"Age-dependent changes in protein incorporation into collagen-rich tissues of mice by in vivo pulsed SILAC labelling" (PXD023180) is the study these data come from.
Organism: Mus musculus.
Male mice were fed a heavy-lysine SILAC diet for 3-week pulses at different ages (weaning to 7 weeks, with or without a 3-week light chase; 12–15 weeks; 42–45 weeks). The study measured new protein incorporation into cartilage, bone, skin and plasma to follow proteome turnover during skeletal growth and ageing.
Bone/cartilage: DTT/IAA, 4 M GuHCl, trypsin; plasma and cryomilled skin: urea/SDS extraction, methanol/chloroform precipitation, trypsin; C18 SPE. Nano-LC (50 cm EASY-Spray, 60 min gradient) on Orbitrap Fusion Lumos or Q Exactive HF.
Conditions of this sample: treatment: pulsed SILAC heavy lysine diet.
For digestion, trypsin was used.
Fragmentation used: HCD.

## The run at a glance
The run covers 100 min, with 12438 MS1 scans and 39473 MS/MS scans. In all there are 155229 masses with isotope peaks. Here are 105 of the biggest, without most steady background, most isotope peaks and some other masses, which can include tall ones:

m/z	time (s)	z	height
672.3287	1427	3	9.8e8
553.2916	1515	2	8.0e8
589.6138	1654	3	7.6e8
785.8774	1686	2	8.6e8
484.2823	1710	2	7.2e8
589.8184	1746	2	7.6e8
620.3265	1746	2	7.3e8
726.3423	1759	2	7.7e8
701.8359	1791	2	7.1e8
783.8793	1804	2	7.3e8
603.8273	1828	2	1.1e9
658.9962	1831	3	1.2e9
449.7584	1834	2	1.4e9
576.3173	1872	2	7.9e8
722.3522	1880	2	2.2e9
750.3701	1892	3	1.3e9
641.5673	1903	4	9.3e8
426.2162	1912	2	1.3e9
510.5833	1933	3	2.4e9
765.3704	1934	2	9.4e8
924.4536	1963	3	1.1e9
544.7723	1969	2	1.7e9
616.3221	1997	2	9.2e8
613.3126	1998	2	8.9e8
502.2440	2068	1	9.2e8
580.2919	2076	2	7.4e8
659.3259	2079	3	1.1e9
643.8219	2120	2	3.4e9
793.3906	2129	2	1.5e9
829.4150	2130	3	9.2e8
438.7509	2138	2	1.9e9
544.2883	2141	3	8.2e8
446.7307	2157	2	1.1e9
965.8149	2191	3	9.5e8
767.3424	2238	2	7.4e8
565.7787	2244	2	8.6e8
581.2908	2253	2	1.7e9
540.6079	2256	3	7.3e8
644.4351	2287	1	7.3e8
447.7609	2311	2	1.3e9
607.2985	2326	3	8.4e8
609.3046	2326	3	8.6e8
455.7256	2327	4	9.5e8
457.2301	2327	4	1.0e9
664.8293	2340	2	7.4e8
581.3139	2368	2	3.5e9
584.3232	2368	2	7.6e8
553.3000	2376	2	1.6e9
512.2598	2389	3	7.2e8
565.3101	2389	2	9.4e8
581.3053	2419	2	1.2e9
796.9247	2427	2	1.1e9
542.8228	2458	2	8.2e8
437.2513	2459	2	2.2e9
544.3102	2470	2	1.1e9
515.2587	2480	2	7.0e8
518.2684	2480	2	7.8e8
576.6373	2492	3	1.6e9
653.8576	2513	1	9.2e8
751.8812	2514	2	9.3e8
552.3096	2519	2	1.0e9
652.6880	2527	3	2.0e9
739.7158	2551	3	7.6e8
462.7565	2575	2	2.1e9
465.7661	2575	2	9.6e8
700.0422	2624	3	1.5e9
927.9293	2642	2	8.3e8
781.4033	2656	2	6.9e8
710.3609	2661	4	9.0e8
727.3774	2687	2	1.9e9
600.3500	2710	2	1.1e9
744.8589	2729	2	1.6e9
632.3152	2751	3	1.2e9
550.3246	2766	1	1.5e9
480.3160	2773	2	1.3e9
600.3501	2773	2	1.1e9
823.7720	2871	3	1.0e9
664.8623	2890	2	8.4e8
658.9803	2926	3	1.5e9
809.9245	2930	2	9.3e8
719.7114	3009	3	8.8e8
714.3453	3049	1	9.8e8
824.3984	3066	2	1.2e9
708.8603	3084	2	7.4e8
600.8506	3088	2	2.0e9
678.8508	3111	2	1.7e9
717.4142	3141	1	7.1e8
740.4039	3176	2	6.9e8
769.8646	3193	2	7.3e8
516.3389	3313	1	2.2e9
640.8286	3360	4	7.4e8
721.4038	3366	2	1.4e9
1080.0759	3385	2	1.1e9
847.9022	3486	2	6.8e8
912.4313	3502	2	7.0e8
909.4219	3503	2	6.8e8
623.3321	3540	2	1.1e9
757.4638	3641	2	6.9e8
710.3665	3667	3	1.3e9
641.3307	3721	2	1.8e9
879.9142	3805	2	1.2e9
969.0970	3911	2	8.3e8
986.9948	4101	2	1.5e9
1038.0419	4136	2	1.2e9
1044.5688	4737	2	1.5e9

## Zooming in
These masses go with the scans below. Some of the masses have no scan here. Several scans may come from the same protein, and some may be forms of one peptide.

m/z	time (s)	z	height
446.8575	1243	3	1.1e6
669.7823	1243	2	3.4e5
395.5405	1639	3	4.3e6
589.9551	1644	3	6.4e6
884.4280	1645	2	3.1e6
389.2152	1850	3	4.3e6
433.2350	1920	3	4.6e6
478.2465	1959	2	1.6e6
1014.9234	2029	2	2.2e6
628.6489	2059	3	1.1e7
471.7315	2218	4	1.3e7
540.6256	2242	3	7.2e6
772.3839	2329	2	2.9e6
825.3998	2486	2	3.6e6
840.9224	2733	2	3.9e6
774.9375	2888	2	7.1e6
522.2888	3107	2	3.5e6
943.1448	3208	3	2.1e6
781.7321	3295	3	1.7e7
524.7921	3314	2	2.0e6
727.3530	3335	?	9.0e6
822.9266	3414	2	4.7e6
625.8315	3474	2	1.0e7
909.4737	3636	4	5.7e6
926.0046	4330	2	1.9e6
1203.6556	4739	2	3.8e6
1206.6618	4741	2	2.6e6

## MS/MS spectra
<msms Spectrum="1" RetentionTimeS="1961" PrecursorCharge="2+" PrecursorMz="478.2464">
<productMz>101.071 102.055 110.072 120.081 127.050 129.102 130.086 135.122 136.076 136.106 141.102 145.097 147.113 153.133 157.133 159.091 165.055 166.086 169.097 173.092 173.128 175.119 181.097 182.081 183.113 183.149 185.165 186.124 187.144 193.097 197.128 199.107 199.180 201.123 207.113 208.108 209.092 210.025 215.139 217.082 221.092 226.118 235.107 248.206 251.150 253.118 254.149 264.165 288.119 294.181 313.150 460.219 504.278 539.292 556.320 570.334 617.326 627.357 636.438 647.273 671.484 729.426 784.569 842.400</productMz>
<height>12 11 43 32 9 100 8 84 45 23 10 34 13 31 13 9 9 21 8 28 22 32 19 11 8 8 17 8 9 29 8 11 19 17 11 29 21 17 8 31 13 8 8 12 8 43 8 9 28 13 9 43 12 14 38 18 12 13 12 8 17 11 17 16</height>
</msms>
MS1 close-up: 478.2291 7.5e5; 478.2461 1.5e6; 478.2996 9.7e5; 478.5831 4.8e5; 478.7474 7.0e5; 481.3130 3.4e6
Explained peaks: 101.07 Q immonium | 135.12 y1-18 | 136.11 y1-17 | 153.13 y1 | 173.13 a2 | 183.11 b2-18 | 201.12 b2 | 264.17 y2-17 | 842.40 y7
Rank 1: ISDDLMQK[Label:13C(6)] (prob. 55%)
Protein: 26S proteasome non-ATPase regulatory subunit 3 (Psmd3, P14685), if the peptide is right

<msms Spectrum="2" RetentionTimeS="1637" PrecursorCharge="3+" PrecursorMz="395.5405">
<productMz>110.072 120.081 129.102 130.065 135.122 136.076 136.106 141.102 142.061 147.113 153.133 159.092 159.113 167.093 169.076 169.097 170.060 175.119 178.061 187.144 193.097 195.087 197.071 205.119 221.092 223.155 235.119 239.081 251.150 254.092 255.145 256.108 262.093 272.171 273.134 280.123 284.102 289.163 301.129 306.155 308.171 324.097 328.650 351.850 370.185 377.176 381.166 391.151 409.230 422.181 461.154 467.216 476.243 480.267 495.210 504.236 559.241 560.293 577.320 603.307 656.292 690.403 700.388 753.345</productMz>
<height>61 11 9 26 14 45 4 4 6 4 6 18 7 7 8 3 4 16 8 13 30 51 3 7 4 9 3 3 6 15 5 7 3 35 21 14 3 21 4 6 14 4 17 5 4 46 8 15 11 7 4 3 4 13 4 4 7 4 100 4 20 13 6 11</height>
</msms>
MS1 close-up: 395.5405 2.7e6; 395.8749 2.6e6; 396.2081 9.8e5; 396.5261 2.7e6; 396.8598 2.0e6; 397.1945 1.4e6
Explained peaks: 110.07 H immonium | 159.09 W immonium | 175.12 y1 | 205.12 y3^2+ | 255.15 y2-17 | 272.17 y2 | 273.13 a2 | 284.10 b2-17 | 289.16 y5^2+ | 301.13 b2 | 306.16 internal-PAH | 308.17 internal-GHI | 381.17 internal-WGH | 409.23 y3 | 467.22 a4 | 480.27 y4 | 495.21 b4 | 560.29 y5-17 | 577.32 y5 | 690.40 y6
Rank 1: NWGHIPAHPR (prob. 99%)
Protein: Basement membrane-specific heparan sulfate proteoglycan core protein (Hspg2, Q05793)

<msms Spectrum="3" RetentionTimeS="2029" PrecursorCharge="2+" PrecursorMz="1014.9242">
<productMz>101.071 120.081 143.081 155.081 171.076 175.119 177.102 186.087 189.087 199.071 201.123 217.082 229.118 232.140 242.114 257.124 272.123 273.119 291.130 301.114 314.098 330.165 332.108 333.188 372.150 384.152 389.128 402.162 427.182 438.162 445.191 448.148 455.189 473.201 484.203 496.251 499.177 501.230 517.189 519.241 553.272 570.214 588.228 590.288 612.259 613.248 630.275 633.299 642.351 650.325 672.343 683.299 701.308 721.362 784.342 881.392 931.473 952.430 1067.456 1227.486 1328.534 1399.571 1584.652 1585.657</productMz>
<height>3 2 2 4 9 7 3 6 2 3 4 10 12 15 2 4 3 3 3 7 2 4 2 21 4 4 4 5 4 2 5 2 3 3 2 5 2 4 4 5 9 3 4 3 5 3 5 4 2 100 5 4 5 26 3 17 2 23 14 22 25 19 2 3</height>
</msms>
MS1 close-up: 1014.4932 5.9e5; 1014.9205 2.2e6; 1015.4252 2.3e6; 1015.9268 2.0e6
Explained peaks: 101.07 Q immonium | 155.08 internal-PG | 175.12 y1 | 186.09 internal-GQ | 189.09 internal-DT-28 | 199.07 internal-DT-18 | 201.12 a2 | 217.08 internal-DT | 229.12 b2 | 232.14 y2 | 257.12 internal-GQA | 301.11 internal-DGQ | 314.10 internal-DTD-18 | 330.17 b3 | 332.11 internal-DTD | 333.19 y3 | 372.15 internal-DGQA | 389.13 internal-DTDG | 402.16 internal-TDGQ | 427.18 b4-18 | 445.19 b4 | 448.15 internal-ATC[Carbamidomethyl]D | 484.20 b5-18 | 496.25 y4 | 553.27 y5 | 612.26 b6-18 | 613.25 b6-17 | 630.28 b6 | 633.30 y6-17 | 650.33 y6 | 683.30 b7-18 | 701.31 b7 | 721.36 y7 | 784.34 b8-18 | 881.39 y8 | 952.43 y9 | 1067.46 y10 | 1227.49 y11 | 1328.53 y12 | 1399.57 y13 | 1584.65 y15 | 1585.66 y15 M+1
Rank 1: LDTDGQATC[Carbamidomethyl]DAC[Carbamidomethyl]APGYTGR (prob. 99%)
Protein: Basement membrane-specific heparan sulfate proteoglycan core protein (Hspg2, Q05793)

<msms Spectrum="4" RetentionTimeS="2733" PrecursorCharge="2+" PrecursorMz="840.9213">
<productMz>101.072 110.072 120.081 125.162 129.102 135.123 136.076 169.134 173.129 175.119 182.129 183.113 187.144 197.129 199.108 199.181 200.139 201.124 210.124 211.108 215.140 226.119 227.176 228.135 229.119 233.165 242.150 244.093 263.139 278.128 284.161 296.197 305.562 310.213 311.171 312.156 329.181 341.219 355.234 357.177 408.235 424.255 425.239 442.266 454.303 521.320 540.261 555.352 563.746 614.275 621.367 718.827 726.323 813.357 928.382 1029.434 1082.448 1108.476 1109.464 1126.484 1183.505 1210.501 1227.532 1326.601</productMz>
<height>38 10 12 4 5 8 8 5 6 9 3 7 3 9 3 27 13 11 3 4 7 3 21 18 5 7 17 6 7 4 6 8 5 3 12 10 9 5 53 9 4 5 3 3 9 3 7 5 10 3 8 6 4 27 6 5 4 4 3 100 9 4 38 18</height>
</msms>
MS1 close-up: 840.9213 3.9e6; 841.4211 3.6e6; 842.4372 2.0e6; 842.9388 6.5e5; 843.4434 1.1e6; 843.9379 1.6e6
Explained peaks: 101.07 Q immonium | 136.08 Y immonium | 173.13 internal-VT-28 | 175.12 y1 | 183.11 internal-VT-18 | 199.11 internal-TP | 199.18 a2 | 200.14 internal-QV-28 | 201.12 internal-VT | 227.18 b2 | 228.14 internal-QV | 242.15 internal-LQ | 263.14 internal-YV | 278.13 y2 | 311.17 internal-QVT-18 | 329.18 internal-QVT | 341.22 internal-LQV | 355.23 b3 | 442.27 internal-LQVT | 454.30 b4 | 540.26 y4 | 555.35 b5 | 563.75 y10^2+ | 614.28 y11^2+ | 718.83 y13-18^2+ | 726.32 y6 | 813.36 y7 | 928.38 y8 | 1029.43 y9 | 1108.48 y10-18 | 1109.46 y10-17 | 1126.48 y10 | 1210.50 y11-17 | 1227.53 y11 | 1326.60 y12
Rank 1: LLQVTPTDSGEYVCR (prob. 99%)
Protein: a variant or close relative of Basement membrane-specific heparan sulfate proteoglycan core protein (Hspg2, Q05793)

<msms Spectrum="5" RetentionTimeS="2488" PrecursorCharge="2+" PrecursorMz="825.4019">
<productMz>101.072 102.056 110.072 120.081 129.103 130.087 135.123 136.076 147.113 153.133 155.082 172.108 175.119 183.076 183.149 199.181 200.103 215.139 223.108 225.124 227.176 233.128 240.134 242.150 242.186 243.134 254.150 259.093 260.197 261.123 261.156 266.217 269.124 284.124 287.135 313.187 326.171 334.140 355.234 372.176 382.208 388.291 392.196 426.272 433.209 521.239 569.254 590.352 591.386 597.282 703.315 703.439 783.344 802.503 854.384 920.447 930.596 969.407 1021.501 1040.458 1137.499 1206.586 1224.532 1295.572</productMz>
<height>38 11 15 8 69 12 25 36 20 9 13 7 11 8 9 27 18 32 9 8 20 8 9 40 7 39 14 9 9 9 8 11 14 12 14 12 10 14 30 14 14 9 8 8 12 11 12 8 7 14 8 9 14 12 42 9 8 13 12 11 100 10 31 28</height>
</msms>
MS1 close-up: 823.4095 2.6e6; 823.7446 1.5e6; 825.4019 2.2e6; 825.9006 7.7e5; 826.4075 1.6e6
Explained peaks: 101.07 Q immonium | 102.06 E immonium | 136.08 Y immonium | 175.12 y1 | 199.18 a2 | 227.18 b2 | 269.12 internal-QAS-18 | 284.12 internal-PAD | 287.14 internal-QAS | 313.19 internal-LQA | 355.23 b3 | 426.27 b4 | 569.25 y10^2+ | 597.28 y4 | 703.32 y13-18^2+ | 783.34 y6 | 854.38 y7 | 969.41 y8 | 1137.50 y10 | 1224.53 y11 | 1295.57 y12
Rank 1: ILQASPADAGEYVC[Carbamidomethyl]R (prob. 99%)
Protein: a variant or close relative of Basement membrane-specific heparan sulfate proteoglycan core protein (Hspg2, Q05793)

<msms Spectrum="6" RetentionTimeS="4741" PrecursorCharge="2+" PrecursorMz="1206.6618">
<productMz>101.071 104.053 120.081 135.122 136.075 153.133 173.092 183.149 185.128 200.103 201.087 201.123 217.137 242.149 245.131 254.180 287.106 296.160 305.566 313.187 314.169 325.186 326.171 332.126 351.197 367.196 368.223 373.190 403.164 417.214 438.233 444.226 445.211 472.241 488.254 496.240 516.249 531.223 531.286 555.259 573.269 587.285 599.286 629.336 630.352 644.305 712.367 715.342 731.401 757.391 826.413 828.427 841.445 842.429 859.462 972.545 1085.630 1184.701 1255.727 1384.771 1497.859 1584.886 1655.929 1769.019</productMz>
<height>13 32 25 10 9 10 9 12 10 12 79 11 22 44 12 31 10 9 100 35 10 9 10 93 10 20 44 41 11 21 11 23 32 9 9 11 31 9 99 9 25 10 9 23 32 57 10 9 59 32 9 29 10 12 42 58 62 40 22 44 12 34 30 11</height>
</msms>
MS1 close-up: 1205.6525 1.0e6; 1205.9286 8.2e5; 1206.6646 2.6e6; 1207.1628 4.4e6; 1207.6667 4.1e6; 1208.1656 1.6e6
Explained peaks: 101.07 Q immonium | 104.05 M immonium | 135.12 y1-18 | 136.08 Y immonium | 153.13 y1 | 173.09 a2 | 185.13 internal-AL | 200.10 internal-QA | 201.09 b2 | 201.12 internal-SL | 217.14 internal-ML-28 | 242.15 internal-LQ | 245.13 internal-ML | 254.18 y2 | 296.16 internal-LEA-18 | 313.19 internal-LQA | 314.17 internal-LEA | 332.13 b3 | 351.20 y3-17 | 368.22 y3 | 373.19 internal-MLQ | 417.21 a4 | 444.23 internal-MLQA | 445.21 b4 | 531.29 y4 | 555.26 b5-18 | 573.27 b5 | 630.35 y5 | 644.31 b6 | 731.40 y6 | 757.39 b7 | 828.43 b8 | 841.45 y7-18 | 842.43 y7-17 | 859.46 y7 | 972.55 y8 | 1085.63 y9 | 1184.70 y10 | 1255.73 y11 | 1384.77 y12 | 1497.86 y13 | 1584.89 y14 | 1655.93 y15 | 1769.02 y16
Rank 1: AEMLQALASLEAVLLQTVYNTK[Label:13C(6)] (prob. 99%)
Protein: Basement membrane-specific heparan sulfate proteoglycan core protein (Hspg2, Q05793)

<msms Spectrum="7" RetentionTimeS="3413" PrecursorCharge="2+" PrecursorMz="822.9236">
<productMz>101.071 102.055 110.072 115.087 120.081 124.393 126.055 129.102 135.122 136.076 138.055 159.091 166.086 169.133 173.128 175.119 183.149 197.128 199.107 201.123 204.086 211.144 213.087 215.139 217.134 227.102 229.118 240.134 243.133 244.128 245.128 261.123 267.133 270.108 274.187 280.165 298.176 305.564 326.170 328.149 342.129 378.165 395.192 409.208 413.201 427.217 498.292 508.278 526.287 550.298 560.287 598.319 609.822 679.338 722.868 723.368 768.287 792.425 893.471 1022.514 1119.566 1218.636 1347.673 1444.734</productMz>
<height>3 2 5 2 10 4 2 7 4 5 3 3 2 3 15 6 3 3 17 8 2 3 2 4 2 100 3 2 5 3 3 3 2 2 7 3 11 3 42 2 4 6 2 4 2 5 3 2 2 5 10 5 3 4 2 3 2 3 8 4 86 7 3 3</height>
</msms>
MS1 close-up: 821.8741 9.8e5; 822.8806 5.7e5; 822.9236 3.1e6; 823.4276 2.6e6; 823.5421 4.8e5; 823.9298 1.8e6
Explained peaks: 102.06 E immonium | 120.08 F immonium | 169.13 internal-VP-28 | 173.13 a2 | 175.12 y1 | 183.15 internal-LP-28 | 197.13 internal-VP | 199.11 internal-PE-28 | 201.12 b2 | 211.14 internal-LP | 215.14 internal-TI | 227.10 internal-PE | 229.12 internal-EV | 243.13 internal-IE | 274.19 y2 | 280.17 b3-18 | 298.18 b3 | 326.17 internal-PEV | 328.15 internal-PET | 409.21 b4-18 | 427.22 b4 | 498.29 a5 | 508.28 b5-18 | 526.29 b5 | 550.30 y4 | 560.29 y9^2+ | 609.82 y10^2+ | 679.34 y5 | 722.87 y12^2+ | 723.37 y12^2+ M+1 | 792.43 y6 | 893.47 y7 | 1022.51 y8 | 1119.57 y9 | 1218.64 y10 | 1347.67 y11 | 1444.73 y12
Rank 1: SLPEVPETIEFEVR (prob. 99%)
Protein: Basement membrane-specific heparan sulfate proteoglycan core protein (Hspg2, Q05793)

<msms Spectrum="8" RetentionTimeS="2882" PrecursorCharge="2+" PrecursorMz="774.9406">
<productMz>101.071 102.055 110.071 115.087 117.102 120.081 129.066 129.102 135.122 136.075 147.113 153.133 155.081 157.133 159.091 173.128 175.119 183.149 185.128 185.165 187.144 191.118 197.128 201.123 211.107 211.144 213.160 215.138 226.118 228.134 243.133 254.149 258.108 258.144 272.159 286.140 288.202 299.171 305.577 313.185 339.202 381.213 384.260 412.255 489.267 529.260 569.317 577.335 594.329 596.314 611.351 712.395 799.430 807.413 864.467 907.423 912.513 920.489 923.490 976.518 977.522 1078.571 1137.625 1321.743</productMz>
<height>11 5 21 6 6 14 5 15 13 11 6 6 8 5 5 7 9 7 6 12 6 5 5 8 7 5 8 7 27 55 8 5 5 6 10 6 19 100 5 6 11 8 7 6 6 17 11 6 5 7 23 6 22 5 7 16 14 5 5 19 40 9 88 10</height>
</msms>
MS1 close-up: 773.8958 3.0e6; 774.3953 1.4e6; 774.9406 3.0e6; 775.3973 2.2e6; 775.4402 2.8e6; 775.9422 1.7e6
Explained peaks: 101.07 Q immonium | 102.06 E immonium | 157.13 internal-AL-28 | 173.13 internal-IS-28 | 175.12 y1 | 183.15 internal-LP-28 | 185.13 internal-AL | 201.12 internal-IS | 211.11 b2-17 | 211.14 internal-LP | 215.14 internal-EI-28 | 226.12 internal-PQ | 228.13 b2 | 243.13 internal-EI | 286.14 internal-STP | 288.20 y2 | 299.17 b3 | 313.19 internal-QAL | 339.20 internal-LPQ | 384.26 a4 | 412.26 b4 | 569.32 y10^2+ | 594.33 y5-17 | 611.35 y5 | 712.40 y6 | 799.43 y7 | 912.51 y8 | 1137.63 y10 | 1321.74 y12
Rank 1: VQALPQISTPPEIR (prob. 99%)
Protein: Basement membrane-specific heparan sulfate proteoglycan core protein (Hspg2, Q05793)

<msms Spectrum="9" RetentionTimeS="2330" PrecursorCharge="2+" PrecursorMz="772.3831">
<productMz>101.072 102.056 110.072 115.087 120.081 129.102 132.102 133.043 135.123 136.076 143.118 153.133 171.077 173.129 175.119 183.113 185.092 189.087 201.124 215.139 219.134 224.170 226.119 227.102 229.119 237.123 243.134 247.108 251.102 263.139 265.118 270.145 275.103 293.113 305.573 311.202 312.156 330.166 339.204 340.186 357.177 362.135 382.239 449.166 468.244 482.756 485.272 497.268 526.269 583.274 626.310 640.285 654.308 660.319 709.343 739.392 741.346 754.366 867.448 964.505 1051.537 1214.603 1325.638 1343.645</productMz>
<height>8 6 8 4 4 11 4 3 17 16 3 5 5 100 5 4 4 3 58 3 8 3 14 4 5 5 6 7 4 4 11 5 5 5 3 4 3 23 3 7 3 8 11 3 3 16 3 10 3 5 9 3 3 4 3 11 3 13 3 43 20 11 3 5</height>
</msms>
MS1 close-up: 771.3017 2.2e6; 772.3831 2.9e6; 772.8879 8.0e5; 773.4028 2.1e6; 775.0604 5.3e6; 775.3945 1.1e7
Explained peaks: 101.07 Q immonium | 102.06 E immonium | 135.12 y1-18 | 136.08 Y immonium | 153.13 y1 | 173.13 a2 | 183.11 b2-18 | 185.09 internal-SP | 201.12 b2 | 215.14 internal-IE-28 | 224.17 y2 | 226.12 internal-PQ | 243.13 internal-IE | 251.10 internal-YS | 265.12 internal-EY-28 | 275.10 internal-EY-18 | 293.11 internal-EY | 311.20 y3 | 312.16 b3-18 | 330.17 b3 | 339.20 internal-PQL | 382.24 y4 | 468.24 internal-PQLE | 482.76 y9^2+ | 497.27 y5 | 526.27 y10^2+ | 583.27 internal-PQLED | 626.31 y6 | 654.31 internal-PQLEDA | 739.39 y7 | 867.45 y8 | 964.51 y9 | 1051.54 y10 | 1214.60 y11 | 1325.64 y12-18 | 1343.65 y12
Rank 1: SIEYSPQLEDASAK[Label:13C(6)] (prob. 99%)
Protein: Basement membrane-specific heparan sulfate proteoglycan core protein (Hspg2, Q05793)

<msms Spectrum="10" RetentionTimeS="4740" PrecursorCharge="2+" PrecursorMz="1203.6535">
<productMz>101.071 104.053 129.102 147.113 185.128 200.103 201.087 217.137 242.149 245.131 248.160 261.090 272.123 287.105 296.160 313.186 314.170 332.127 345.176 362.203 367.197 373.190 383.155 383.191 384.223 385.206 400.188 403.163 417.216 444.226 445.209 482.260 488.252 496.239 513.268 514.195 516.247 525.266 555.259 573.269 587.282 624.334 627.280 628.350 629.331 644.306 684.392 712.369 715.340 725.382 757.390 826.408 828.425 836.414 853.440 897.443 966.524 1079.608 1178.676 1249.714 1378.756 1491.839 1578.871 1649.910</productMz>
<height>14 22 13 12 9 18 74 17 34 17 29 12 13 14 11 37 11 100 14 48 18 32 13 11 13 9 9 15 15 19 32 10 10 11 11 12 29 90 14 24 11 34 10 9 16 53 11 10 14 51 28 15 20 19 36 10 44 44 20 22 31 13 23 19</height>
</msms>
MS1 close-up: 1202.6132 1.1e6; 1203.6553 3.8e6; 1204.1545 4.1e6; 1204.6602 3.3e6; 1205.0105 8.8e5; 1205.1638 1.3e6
Against scan 6, the neutral mass is about 6.02 Da lighter. Recurring here: that scan's b2, b3, b4, b5, b6, b7 and b8. Shifted by that mass: that scan's y1 to 147.11, y2 to 248.16, y3 to 362.20, y4 to 525.27, y5 to 624.33.
Explained peaks: 101.07 Q immonium | 104.05 M immonium | 129.10 y1-18 | 147.11 y1 | 185.13 internal-AL | 200.10 internal-QA | 201.09 b2 | 217.14 internal-ML-28 | 242.15 internal-LQ | 245.13 internal-ML | 248.16 y2 | 261.09 internal-EM | 296.16 internal-LEA-18 | 313.19 internal-LQA | 314.17 internal-LEA | 332.13 b3 | 345.18 y3-17 | 362.20 y3 | 373.19 internal-MLQ | 384.22 internal-QALA | 417.22 a4 | 444.23 internal-MLQA | 445.21 b4 | 525.27 y4 | 555.26 b5-18 | 573.27 b5 | 624.33 y5 | 627.28 b6-17 | 644.31 b6 | 725.38 y6 | 757.39 b7 | 828.43 b8 | 836.41 y7-17 | 853.44 y7 | 897.44 b9-18 | 966.52 y8 | 1079.61 y9 | 1178.68 y10 | 1249.71 y11 | 1378.76 y12 | 1491.84 y13 | 1578.87 y14 | 1649.91 y15
Rank 1: AEMLQALASLEAVLLQTVYNTK (prob. 99%)
Protein: Basement membrane-specific heparan sulfate proteoglycan core protein (Hspg2, Q05793)

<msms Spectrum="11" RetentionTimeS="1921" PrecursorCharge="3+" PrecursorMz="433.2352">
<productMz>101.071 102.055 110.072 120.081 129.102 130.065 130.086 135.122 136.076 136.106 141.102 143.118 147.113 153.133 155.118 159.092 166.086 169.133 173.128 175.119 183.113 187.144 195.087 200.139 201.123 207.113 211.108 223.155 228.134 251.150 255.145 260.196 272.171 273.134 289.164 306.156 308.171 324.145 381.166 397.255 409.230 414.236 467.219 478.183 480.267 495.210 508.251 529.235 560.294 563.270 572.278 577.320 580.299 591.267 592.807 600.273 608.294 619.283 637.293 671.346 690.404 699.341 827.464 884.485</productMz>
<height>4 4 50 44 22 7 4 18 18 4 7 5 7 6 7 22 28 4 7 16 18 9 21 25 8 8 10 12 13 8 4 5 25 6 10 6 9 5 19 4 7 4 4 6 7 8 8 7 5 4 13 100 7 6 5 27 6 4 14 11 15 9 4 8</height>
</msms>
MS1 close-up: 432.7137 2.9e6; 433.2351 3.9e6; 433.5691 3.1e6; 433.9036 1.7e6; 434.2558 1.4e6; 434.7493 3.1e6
Compared with scan 2, this peptide measures about 113.08 Da heavier. Recurring here: scan 2's y1, y2, y3, y4, y5, y5^2+ and y6. Shifted by that mass: scan 2's b4 to 608.29 (b5 here).
Explained peaks: 110.07 H immonium | 159.09 W immonium | 175.12 y1 | 195.09 internal-GH | 200.14 a2 | 211.11 b2-17 | 223.16 internal-HI-28 | 228.13 b2 | 251.15 internal-HI | 255.15 y2-17 | 272.17 y2 | 289.16 y5^2+ | 306.16 internal-PAH | 308.17 internal-GHI | 381.17 internal-WGH | 409.23 y3 | 414.24 y7^2+ | 480.27 y4 | 495.21 internal-NWGH | 560.29 y5-17 | 577.32 y5 | 580.30 a5 | 591.27 b5-17 | 592.81 y10^2+ | 608.29 b5 | 690.40 y6 | 827.46 y7 | 884.49 y8
Rank 1: LNWGHIPAHPR (prob. 99%)
Protein: Basement membrane-specific heparan sulfate proteoglycan core protein (Hspg2, Q05793)

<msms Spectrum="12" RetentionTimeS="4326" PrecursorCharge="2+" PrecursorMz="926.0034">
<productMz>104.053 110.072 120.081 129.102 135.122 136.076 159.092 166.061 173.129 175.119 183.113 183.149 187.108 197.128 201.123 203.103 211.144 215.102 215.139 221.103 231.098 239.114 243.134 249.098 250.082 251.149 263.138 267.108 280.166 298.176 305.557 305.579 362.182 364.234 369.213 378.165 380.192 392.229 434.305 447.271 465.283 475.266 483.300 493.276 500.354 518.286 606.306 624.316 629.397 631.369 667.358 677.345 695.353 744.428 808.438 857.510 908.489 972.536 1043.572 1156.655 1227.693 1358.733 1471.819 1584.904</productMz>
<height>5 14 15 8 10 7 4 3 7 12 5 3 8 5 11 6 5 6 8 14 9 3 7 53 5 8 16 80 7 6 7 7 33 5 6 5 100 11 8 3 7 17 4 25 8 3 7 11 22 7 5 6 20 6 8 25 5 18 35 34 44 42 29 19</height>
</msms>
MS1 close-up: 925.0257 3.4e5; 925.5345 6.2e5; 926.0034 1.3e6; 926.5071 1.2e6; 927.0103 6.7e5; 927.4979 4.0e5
Explained peaks: 104.05 M immonium | 110.07 H immonium | 175.12 y1 | 215.14 internal-EL-28 | 239.11 a2 | 243.13 internal-EL | 249.10 b2-18 | 251.15 internal-HL | 267.11 b2 | 362.18 b3-18 | 364.23 internal-HLL | 380.19 b3 | 465.28 a4 | 475.27 b4-18 | 493.28 b4 | 500.35 y4 | 606.31 b5-18 | 624.32 b5 | 629.40 y5 | 667.36 a6 | 677.35 b6-18 | 695.35 b6 | 744.43 y6 | 808.44 b7 | 857.51 y7 | 972.54 y8 | 1043.57 y9 | 1156.66 y10 | 1227.69 y11 | 1358.73 y12 | 1471.82 y13 | 1584.90 y14
Rank 1: EHLLMALADLDELLVR (prob. 99%)
Protein: Basement membrane-specific heparan sulfate proteoglycan core protein (Hspg2, Q05793)

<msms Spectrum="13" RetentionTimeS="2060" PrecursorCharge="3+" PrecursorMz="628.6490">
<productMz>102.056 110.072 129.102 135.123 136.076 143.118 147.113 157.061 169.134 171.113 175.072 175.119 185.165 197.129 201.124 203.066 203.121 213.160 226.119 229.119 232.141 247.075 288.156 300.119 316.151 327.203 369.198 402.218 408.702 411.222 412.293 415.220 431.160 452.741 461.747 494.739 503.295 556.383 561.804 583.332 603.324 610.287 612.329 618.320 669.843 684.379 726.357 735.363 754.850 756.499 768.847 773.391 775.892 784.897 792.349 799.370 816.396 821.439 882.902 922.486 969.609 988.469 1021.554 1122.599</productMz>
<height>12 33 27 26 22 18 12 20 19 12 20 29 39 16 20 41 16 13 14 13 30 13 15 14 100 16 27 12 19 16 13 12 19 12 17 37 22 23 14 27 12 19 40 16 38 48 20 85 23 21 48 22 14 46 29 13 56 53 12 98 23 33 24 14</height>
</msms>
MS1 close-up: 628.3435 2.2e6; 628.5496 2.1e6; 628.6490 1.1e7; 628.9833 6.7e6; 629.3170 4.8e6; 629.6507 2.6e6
Explained peaks: 110.07 H immonium | 175.07 a2 | 175.12 y1 | 185.17 internal-IV-28 | 201.12 internal-TV | 203.07 b2 | 213.16 internal-IV | 229.12 internal-DI | 232.14 y2 | 247.08 internal-MD | 288.16 a3 | 316.15 b3 | 369.20 y3 | 402.22 y7-18^2+ | 411.22 y7^2+ | 415.22 b4 | 452.74 y8-18^2+ | 461.75 y8^2+ | 561.80 y10^2+ | 583.33 y5 | 603.32 y11-18^2+ | 612.33 y11^2+ | 669.84 y12^2+ | 684.38 y6 | 726.36 y13-18^2+ | 735.36 y13^2+ | 775.89 y14-18^2+ | 784.90 y14^2+ | 821.44 y7 | 922.49 y8 | 1021.55 y9 | 1122.60 y10
Rank 1: SDIVMDTTVTHTTIHGR (prob. 99%)
Protein: Basement membrane-specific heparan sulfate proteoglycan core protein (Hspg2, Q05793)

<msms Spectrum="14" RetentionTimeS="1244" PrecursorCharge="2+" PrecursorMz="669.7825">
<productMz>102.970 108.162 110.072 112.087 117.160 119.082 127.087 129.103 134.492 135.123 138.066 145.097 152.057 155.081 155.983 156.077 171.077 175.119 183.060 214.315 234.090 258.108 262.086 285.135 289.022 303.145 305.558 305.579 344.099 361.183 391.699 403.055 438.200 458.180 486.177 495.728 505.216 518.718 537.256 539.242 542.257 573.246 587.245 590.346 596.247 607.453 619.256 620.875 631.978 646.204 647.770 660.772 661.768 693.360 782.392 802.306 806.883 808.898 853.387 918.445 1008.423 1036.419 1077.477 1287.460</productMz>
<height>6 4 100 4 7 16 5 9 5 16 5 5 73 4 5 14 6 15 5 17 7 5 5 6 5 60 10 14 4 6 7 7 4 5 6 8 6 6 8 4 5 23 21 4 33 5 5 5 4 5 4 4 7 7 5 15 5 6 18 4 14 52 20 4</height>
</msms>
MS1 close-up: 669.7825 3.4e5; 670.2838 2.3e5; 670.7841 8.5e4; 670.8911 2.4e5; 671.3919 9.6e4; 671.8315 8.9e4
Explained peaks: 110.07 H immonium | 112.09 R-17 immonium | 234.09 a2 | 262.09 b2 | 285.14 y2-18 | 303.15 y2 | 458.18 a4 | 486.18 b4 | 495.73 y7^2+ | 518.72 b8^2+ | 537.26 y4 | 539.24 y8^2+ | 587.25 b9^2+ | 619.26 y9^2+ | 646.20 b5 | 660.77 precursor-18^2+ | 693.36 y5 | 802.31 b6 | 853.39 y6 | 1008.42 a8 | 1036.42 b8 | 1077.48 y8
Rank 1: TC[Carbamidomethyl]SHC[Carbamidomethyl]RPHHF (prob. 99%)
Protein: a variant or close relative of Basement membrane-specific heparan sulfate proteoglycan core protein (Hspg2, Q05793)

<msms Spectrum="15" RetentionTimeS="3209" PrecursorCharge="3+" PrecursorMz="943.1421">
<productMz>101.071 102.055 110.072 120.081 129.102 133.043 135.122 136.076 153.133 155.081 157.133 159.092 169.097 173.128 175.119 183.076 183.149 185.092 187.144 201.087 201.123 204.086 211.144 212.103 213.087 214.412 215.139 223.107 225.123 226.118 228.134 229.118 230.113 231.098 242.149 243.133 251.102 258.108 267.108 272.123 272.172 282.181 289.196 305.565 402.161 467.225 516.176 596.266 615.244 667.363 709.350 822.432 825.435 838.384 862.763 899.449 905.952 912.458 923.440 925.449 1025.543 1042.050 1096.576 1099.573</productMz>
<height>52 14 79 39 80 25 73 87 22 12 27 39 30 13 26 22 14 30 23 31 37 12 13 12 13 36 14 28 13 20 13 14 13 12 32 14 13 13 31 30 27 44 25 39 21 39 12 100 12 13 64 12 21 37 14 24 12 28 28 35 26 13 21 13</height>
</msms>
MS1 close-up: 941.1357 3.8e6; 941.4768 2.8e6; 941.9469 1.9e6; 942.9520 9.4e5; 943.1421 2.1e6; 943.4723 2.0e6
Explained peaks: 101.07 Q immonium | 102.06 E immonium | 110.07 H immonium | 133.04 C(cam) immonium | 136.08 Y immonium | 175.12 y1 | 183.15 a2 | 211.14 b2 | 282.18 b3 | 667.36 y6 | 825.44 y8 | 912.46 y9 | 1025.54 y10 | 1096.58 y11
Rank 1: LPAIEPSDQGQYLC[Carbamidomethyl]RALSSAGQHVAR with an M+3 precursor (prob. 45%); alternatively LPAIEPSDQGQ[Deamidated]YLC[Carbamidomethyl]RALSSAGQHVAR with an M+2 precursor (prob. 25%); alternatively LPAIEPSDQ[Deamidated]GQYLC[Carbamidomethyl]RALSSAGQHVAR with an M+2 precursor (prob. 20%)
A deamidated peptide is hard to tell from a heavier isotope of the unmodified one.
Protein: Basement membrane-specific heparan sulfate proteoglycan core protein (Hspg2, Q05793)

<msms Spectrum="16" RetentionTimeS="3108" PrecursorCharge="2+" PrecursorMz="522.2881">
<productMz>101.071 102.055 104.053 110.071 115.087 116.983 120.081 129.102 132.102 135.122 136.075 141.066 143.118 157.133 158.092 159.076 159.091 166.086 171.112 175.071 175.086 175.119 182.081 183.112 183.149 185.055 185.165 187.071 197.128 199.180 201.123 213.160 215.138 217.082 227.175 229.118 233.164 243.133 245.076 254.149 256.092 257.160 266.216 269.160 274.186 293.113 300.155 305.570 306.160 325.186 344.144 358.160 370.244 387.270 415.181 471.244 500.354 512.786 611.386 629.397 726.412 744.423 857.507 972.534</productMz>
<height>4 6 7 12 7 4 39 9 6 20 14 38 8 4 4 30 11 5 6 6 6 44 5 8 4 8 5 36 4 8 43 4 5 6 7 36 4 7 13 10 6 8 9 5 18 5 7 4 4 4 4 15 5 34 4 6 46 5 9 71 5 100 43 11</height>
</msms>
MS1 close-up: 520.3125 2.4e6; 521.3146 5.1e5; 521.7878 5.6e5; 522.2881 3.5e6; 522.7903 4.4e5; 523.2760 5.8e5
Against scan 12, this peptide measures about 807.43 Da lighter. The peaks in common include that scan's y1, y4, y5, y6, y7 and y8.
Explained peaks: 102.06 E immonium | 158.09 y1-17 | 159.08 a2 | 175.12 y1 | 185.17 internal-LV-28 | 187.07 b2 | 199.18 internal-LL-28 | 201.12 internal-DL-28 | 213.16 internal-LV | 215.14 internal-EL-28 | 217.08 internal-DE-28 | 227.18 internal-LL | 229.12 internal-DL | 243.13 internal-EL | 245.08 internal-DE | 257.16 y2-17 | 274.19 y2 | 300.16 b3 | 344.14 internal-DLD | 358.16 internal-LDE | 370.24 y3-17 | 387.27 y3 | 415.18 b4 | 471.24 internal-LDEL | 500.35 y4 | 611.39 y5-18 | 629.40 y5 | 726.41 y6-18 | 744.42 y6 | 857.51 y7 | 972.53 y8
Rank 1: ADLDELLVR (prob. 99%)
Protein: Basement membrane-specific heparan sulfate proteoglycan core protein (Hspg2, Q05793)

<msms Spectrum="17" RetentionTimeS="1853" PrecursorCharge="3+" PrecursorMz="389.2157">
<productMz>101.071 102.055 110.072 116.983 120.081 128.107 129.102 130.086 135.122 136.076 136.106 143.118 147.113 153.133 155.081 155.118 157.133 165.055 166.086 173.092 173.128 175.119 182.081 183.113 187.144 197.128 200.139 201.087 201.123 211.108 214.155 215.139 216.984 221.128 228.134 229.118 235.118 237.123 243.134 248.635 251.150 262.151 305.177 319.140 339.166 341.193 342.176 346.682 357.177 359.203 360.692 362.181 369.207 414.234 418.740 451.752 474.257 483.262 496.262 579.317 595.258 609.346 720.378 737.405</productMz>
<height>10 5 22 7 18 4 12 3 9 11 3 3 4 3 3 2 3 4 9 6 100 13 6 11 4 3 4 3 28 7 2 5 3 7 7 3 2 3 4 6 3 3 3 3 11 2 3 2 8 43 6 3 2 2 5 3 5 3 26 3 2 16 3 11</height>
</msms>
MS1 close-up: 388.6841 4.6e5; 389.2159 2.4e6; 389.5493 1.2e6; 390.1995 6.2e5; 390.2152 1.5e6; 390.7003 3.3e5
Explained peaks: 101.07 Q immonium | 102.06 E immonium | 110.07 H immonium | 173.13 a2 | 175.12 y1 | 183.11 b2-18 | 200.14 internal-VQ-28 | 201.12 b2 | 211.11 internal-EV-18 | 215.14 internal-LE-28 | 228.13 internal-VQ | 229.12 internal-EV | 235.12 internal-HP | 243.13 internal-LE | 248.64 y4^2+ | 251.15 internal-IH | 262.15 y2 | 305.18 y5^2+ | 339.17 internal-EVQ-18 | 341.19 y3-18 | 342.18 y3-17 | 357.18 internal-EVQ | 359.20 y3 | 360.69 y6-17^2+ | 369.21 y6^2+ | 418.74 y7^2+ | 474.26 y8-18^2+ | 483.26 y8^2+ | 496.26 y4 | 609.35 y5 | 720.38 y6-17 | 737.41 y6
Rank 1: SLEVQIHPSR (prob. 99%)
Protein: Basement membrane-specific heparan sulfate proteoglycan core protein (Hspg2, Q05793)

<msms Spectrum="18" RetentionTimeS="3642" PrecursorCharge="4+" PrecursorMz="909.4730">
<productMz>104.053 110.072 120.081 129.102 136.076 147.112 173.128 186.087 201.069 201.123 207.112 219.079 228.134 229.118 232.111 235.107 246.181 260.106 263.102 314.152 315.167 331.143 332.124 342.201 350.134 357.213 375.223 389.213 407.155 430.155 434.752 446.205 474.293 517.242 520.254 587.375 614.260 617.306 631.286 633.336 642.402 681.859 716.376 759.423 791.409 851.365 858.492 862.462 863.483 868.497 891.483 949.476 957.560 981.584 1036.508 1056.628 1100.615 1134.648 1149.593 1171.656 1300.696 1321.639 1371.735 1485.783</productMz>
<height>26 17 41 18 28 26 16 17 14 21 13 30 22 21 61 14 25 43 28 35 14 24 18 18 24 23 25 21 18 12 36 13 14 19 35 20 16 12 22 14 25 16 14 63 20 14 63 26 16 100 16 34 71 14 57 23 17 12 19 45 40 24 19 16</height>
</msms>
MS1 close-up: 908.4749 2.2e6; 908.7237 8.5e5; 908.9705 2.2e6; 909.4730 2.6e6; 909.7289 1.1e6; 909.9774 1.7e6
Explained peaks: 104.05 M immonium | 110.07 H immonium | 136.08 Y immonium | 232.11 a2 | 260.11 b2 | 315.17 internal-QSV | 331.14 b3 | 434.75 y8^2+ | 614.26 b6-17 | 617.31 internal-PEGPVH | 631.29 b6 | 642.40 y6 | 851.37 b8 | 868.50 y8 | 981.58 y9 | 1134.65 y22^2+
Rank 1: C[Carbamidomethyl]VASNVYGMAQSVVNLSVHGPPTVSVLPEGPVHVK[Label:13C(6)] (prob. 60%)
Protein: Basement membrane-specific heparan sulfate proteoglycan core protein (Hspg2, Q05793), if the peptide is right

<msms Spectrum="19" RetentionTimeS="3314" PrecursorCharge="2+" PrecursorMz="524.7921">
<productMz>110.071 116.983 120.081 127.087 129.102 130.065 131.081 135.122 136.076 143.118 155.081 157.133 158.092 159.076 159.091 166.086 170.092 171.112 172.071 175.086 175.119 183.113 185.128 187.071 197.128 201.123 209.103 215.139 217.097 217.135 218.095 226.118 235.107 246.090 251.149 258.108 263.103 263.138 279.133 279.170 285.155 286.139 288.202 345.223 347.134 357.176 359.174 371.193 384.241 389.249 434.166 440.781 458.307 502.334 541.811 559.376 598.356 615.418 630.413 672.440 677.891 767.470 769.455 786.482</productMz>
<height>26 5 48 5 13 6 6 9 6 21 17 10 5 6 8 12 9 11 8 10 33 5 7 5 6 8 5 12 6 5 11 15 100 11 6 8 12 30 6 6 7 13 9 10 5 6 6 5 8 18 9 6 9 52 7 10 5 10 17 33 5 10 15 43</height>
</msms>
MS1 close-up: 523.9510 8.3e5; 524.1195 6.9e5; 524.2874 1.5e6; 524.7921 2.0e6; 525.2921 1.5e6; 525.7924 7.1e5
Explained peaks: 120.08 F immonium | 143.12 internal-GI-28 | 158.09 y1-17 | 171.11 internal-GI | 172.07 internal-NG | 175.12 y1 | 197.13 internal-LT-18 | 215.14 internal-LT | 235.11 a2 | 263.10 b2 | 285.16 internal-NGI | 288.20 y2 | 389.25 y3 | 434.17 b4 | 502.33 y4 | 615.42 y5 | 672.44 y6 | 769.46 y7-17 | 786.48 y7
Rank 1: DFNGILTIR (prob. 99%)
Protein: Basement membrane-specific heparan sulfate proteoglycan core protein (Hspg2, Q05793)

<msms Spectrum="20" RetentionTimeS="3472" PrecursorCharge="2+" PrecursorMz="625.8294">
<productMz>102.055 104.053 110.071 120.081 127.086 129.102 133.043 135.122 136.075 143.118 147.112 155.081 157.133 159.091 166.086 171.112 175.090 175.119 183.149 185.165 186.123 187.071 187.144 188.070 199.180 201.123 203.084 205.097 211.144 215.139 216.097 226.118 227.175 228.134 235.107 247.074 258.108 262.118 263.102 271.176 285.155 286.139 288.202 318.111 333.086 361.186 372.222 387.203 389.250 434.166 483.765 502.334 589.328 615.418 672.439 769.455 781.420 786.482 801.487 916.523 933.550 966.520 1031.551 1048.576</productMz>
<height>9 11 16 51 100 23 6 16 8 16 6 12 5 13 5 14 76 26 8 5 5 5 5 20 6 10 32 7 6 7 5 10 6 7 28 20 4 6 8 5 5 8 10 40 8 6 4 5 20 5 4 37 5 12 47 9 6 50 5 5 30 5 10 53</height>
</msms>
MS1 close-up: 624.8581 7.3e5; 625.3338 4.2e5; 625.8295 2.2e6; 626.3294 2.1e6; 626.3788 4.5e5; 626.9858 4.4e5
Against scan 19, this peptide measures about 202.07 Da heavier. The peaks in common include that scan's y1, y2, y3, y4, y5, y6 and y7.
Explained peaks: 104.05 M immonium | 120.08 F immonium | 143.12 internal-GI-28 | 171.11 internal-GI | 175.09 a2 | 175.12 y1 | 187.14 internal-LT-28 | 199.18 internal-IL-28 | 203.08 b2 | 215.14 internal-LT | 227.18 internal-IL | 235.11 internal-DF-28 | 247.07 internal-MD | 262.12 internal-FN | 263.10 internal-DF | 271.18 y2-17 | 285.16 internal-NGI | 288.20 y2 | 318.11 b3 | 372.22 y3-17 | 389.25 y3 | 434.17 internal-DFNG | 502.33 y4 | 615.42 y5 | 672.44 y6 | 769.46 y7-17 | 786.48 y7 | 916.52 y8-17 | 933.55 y8 | 1031.55 y9-17 | 1048.58 y9
Rank 1: AMDFNGILTIR (prob. 99%)
Protein: Basement membrane-specific heparan sulfate proteoglycan core protein (Hspg2, Q05793)

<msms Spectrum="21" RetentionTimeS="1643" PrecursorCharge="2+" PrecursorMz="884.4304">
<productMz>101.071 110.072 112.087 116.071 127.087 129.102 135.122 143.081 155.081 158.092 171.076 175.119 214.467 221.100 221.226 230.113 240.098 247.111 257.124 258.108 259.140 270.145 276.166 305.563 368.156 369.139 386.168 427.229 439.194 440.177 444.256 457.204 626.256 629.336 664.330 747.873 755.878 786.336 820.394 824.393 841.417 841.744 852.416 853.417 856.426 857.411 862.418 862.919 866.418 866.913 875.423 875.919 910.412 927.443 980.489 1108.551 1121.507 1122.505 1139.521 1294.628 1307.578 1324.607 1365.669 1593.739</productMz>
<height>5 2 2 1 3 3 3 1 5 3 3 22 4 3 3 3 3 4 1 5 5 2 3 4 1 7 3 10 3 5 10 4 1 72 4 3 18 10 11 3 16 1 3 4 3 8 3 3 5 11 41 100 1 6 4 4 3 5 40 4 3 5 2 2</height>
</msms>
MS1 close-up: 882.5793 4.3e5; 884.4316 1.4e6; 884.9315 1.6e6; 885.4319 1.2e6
Explained peaks: 101.07 a1 | 112.09 R-17 immonium | 158.09 y1-17 | 175.12 y1 | 230.11 a2 | 240.10 b2-18 | 258.11 b2 | 259.14 y2-17 | 270.15 internal-PAT | 276.17 y2 | 368.16 b3-18 | 369.14 b3-17 | 386.17 b3 | 427.23 y4-17 | 439.19 b4-18 | 440.18 b4-17 | 444.26 y4 | 457.20 b4 | 626.26 b5-17 | 629.34 y6 | 755.88 y13^2+ | 820.39 y14^2+ | 824.39 y8-17 | 841.42 y8 | 875.42 precursor-18^2+ | 875.92 precursor-17^2+ | 910.41 b7-17 | 927.44 b7 | 980.49 y9-17 | 1108.55 y10-17 | 1121.51 b9-18 | 1122.51 b9-17 | 1139.52 b9 | 1294.63 y11-17 | 1307.58 b11-17 | 1324.61 b11 | 1365.67 y12-17 | 1593.74 b14
Rank 1: QEQAWQRPDGQPATR (prob. 99%)
Protein: Basement membrane-specific heparan sulfate proteoglycan core protein (Hspg2, Q05793)

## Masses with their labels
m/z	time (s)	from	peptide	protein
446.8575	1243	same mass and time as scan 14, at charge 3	TC[Carbamidomethyl]SHC[Carbamidomethyl]RPHHF	a variant or close relative of Hspg2
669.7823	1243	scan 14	TC[Carbamidomethyl]SHC[Carbamidomethyl]RPHHF	a variant or close relative of Hspg2
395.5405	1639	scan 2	NWGHIPAHPR	Hspg2
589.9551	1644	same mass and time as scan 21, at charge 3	QEQAWQRPDGQPATR	Hspg2
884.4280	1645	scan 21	QEQAWQRPDGQPATR	Hspg2
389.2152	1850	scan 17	SLEVQIHPSR	Hspg2
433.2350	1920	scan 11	LNWGHIPAHPR	Hspg2
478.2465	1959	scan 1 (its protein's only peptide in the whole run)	ISDDLMQK[Label:13C(6)] (uncertain)	Psmd3, if the peptide is right (rests on one peptide)
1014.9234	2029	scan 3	LDTDGQATC[Carbamidomethyl]DAC[Carbamidomethyl]APGYTGR	Hspg2
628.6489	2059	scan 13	SDIVMDTTVTHTTIHGR	Hspg2
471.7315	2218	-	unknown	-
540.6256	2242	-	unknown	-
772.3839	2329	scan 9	SIEYSPQLEDASAK[Label:13C(6)]	Hspg2
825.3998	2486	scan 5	ILQASPADAGEYVC[Carbamidomethyl]R	a variant or close relative of Hspg2
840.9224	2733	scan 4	LLQVTPTDSGEYVCR	a variant or close relative of Hspg2
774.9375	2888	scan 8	VQALPQISTPPEIR	Hspg2
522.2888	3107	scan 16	ADLDELLVR	Hspg2
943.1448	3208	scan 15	LPAIEPSDQGQYLC[Carbamidomethyl]RALSSAGQHVAR with an M+3 precursor (uncertain)	Hspg2
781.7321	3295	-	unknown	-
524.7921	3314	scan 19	DFNGILTIR	Hspg2
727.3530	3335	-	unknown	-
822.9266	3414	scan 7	SLPEVPETIEFEVR	Hspg2
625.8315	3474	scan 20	AMDFNGILTIR	Hspg2
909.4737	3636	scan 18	C[Carbamidomethyl]VASNVYGMAQSVVNLSVHGPPTVSVLPEGPVHVK[Label:13C(6)] (uncertain)	Hspg2, if the peptide is right
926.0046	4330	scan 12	EHLLMALADLDELLVR	Hspg2
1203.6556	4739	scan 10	AEMLQALASLEAVLLQTVYNTK	Hspg2
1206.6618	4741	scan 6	AEMLQALASLEAVLLQTVYNTK[Label:13C(6)]	Hspg2

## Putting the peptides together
- Scans 2, 3, 4, 5, 6, 7, 8, 9, 10, 11, 12, 13, 14, 15, 16, 17, 19, 20 and 21: 18 peptides of Basement membrane-specific heparan sulfate proteoglycan core protein (Hspg2, Q05793) or of its close relatives. Scan 18 may belong here too.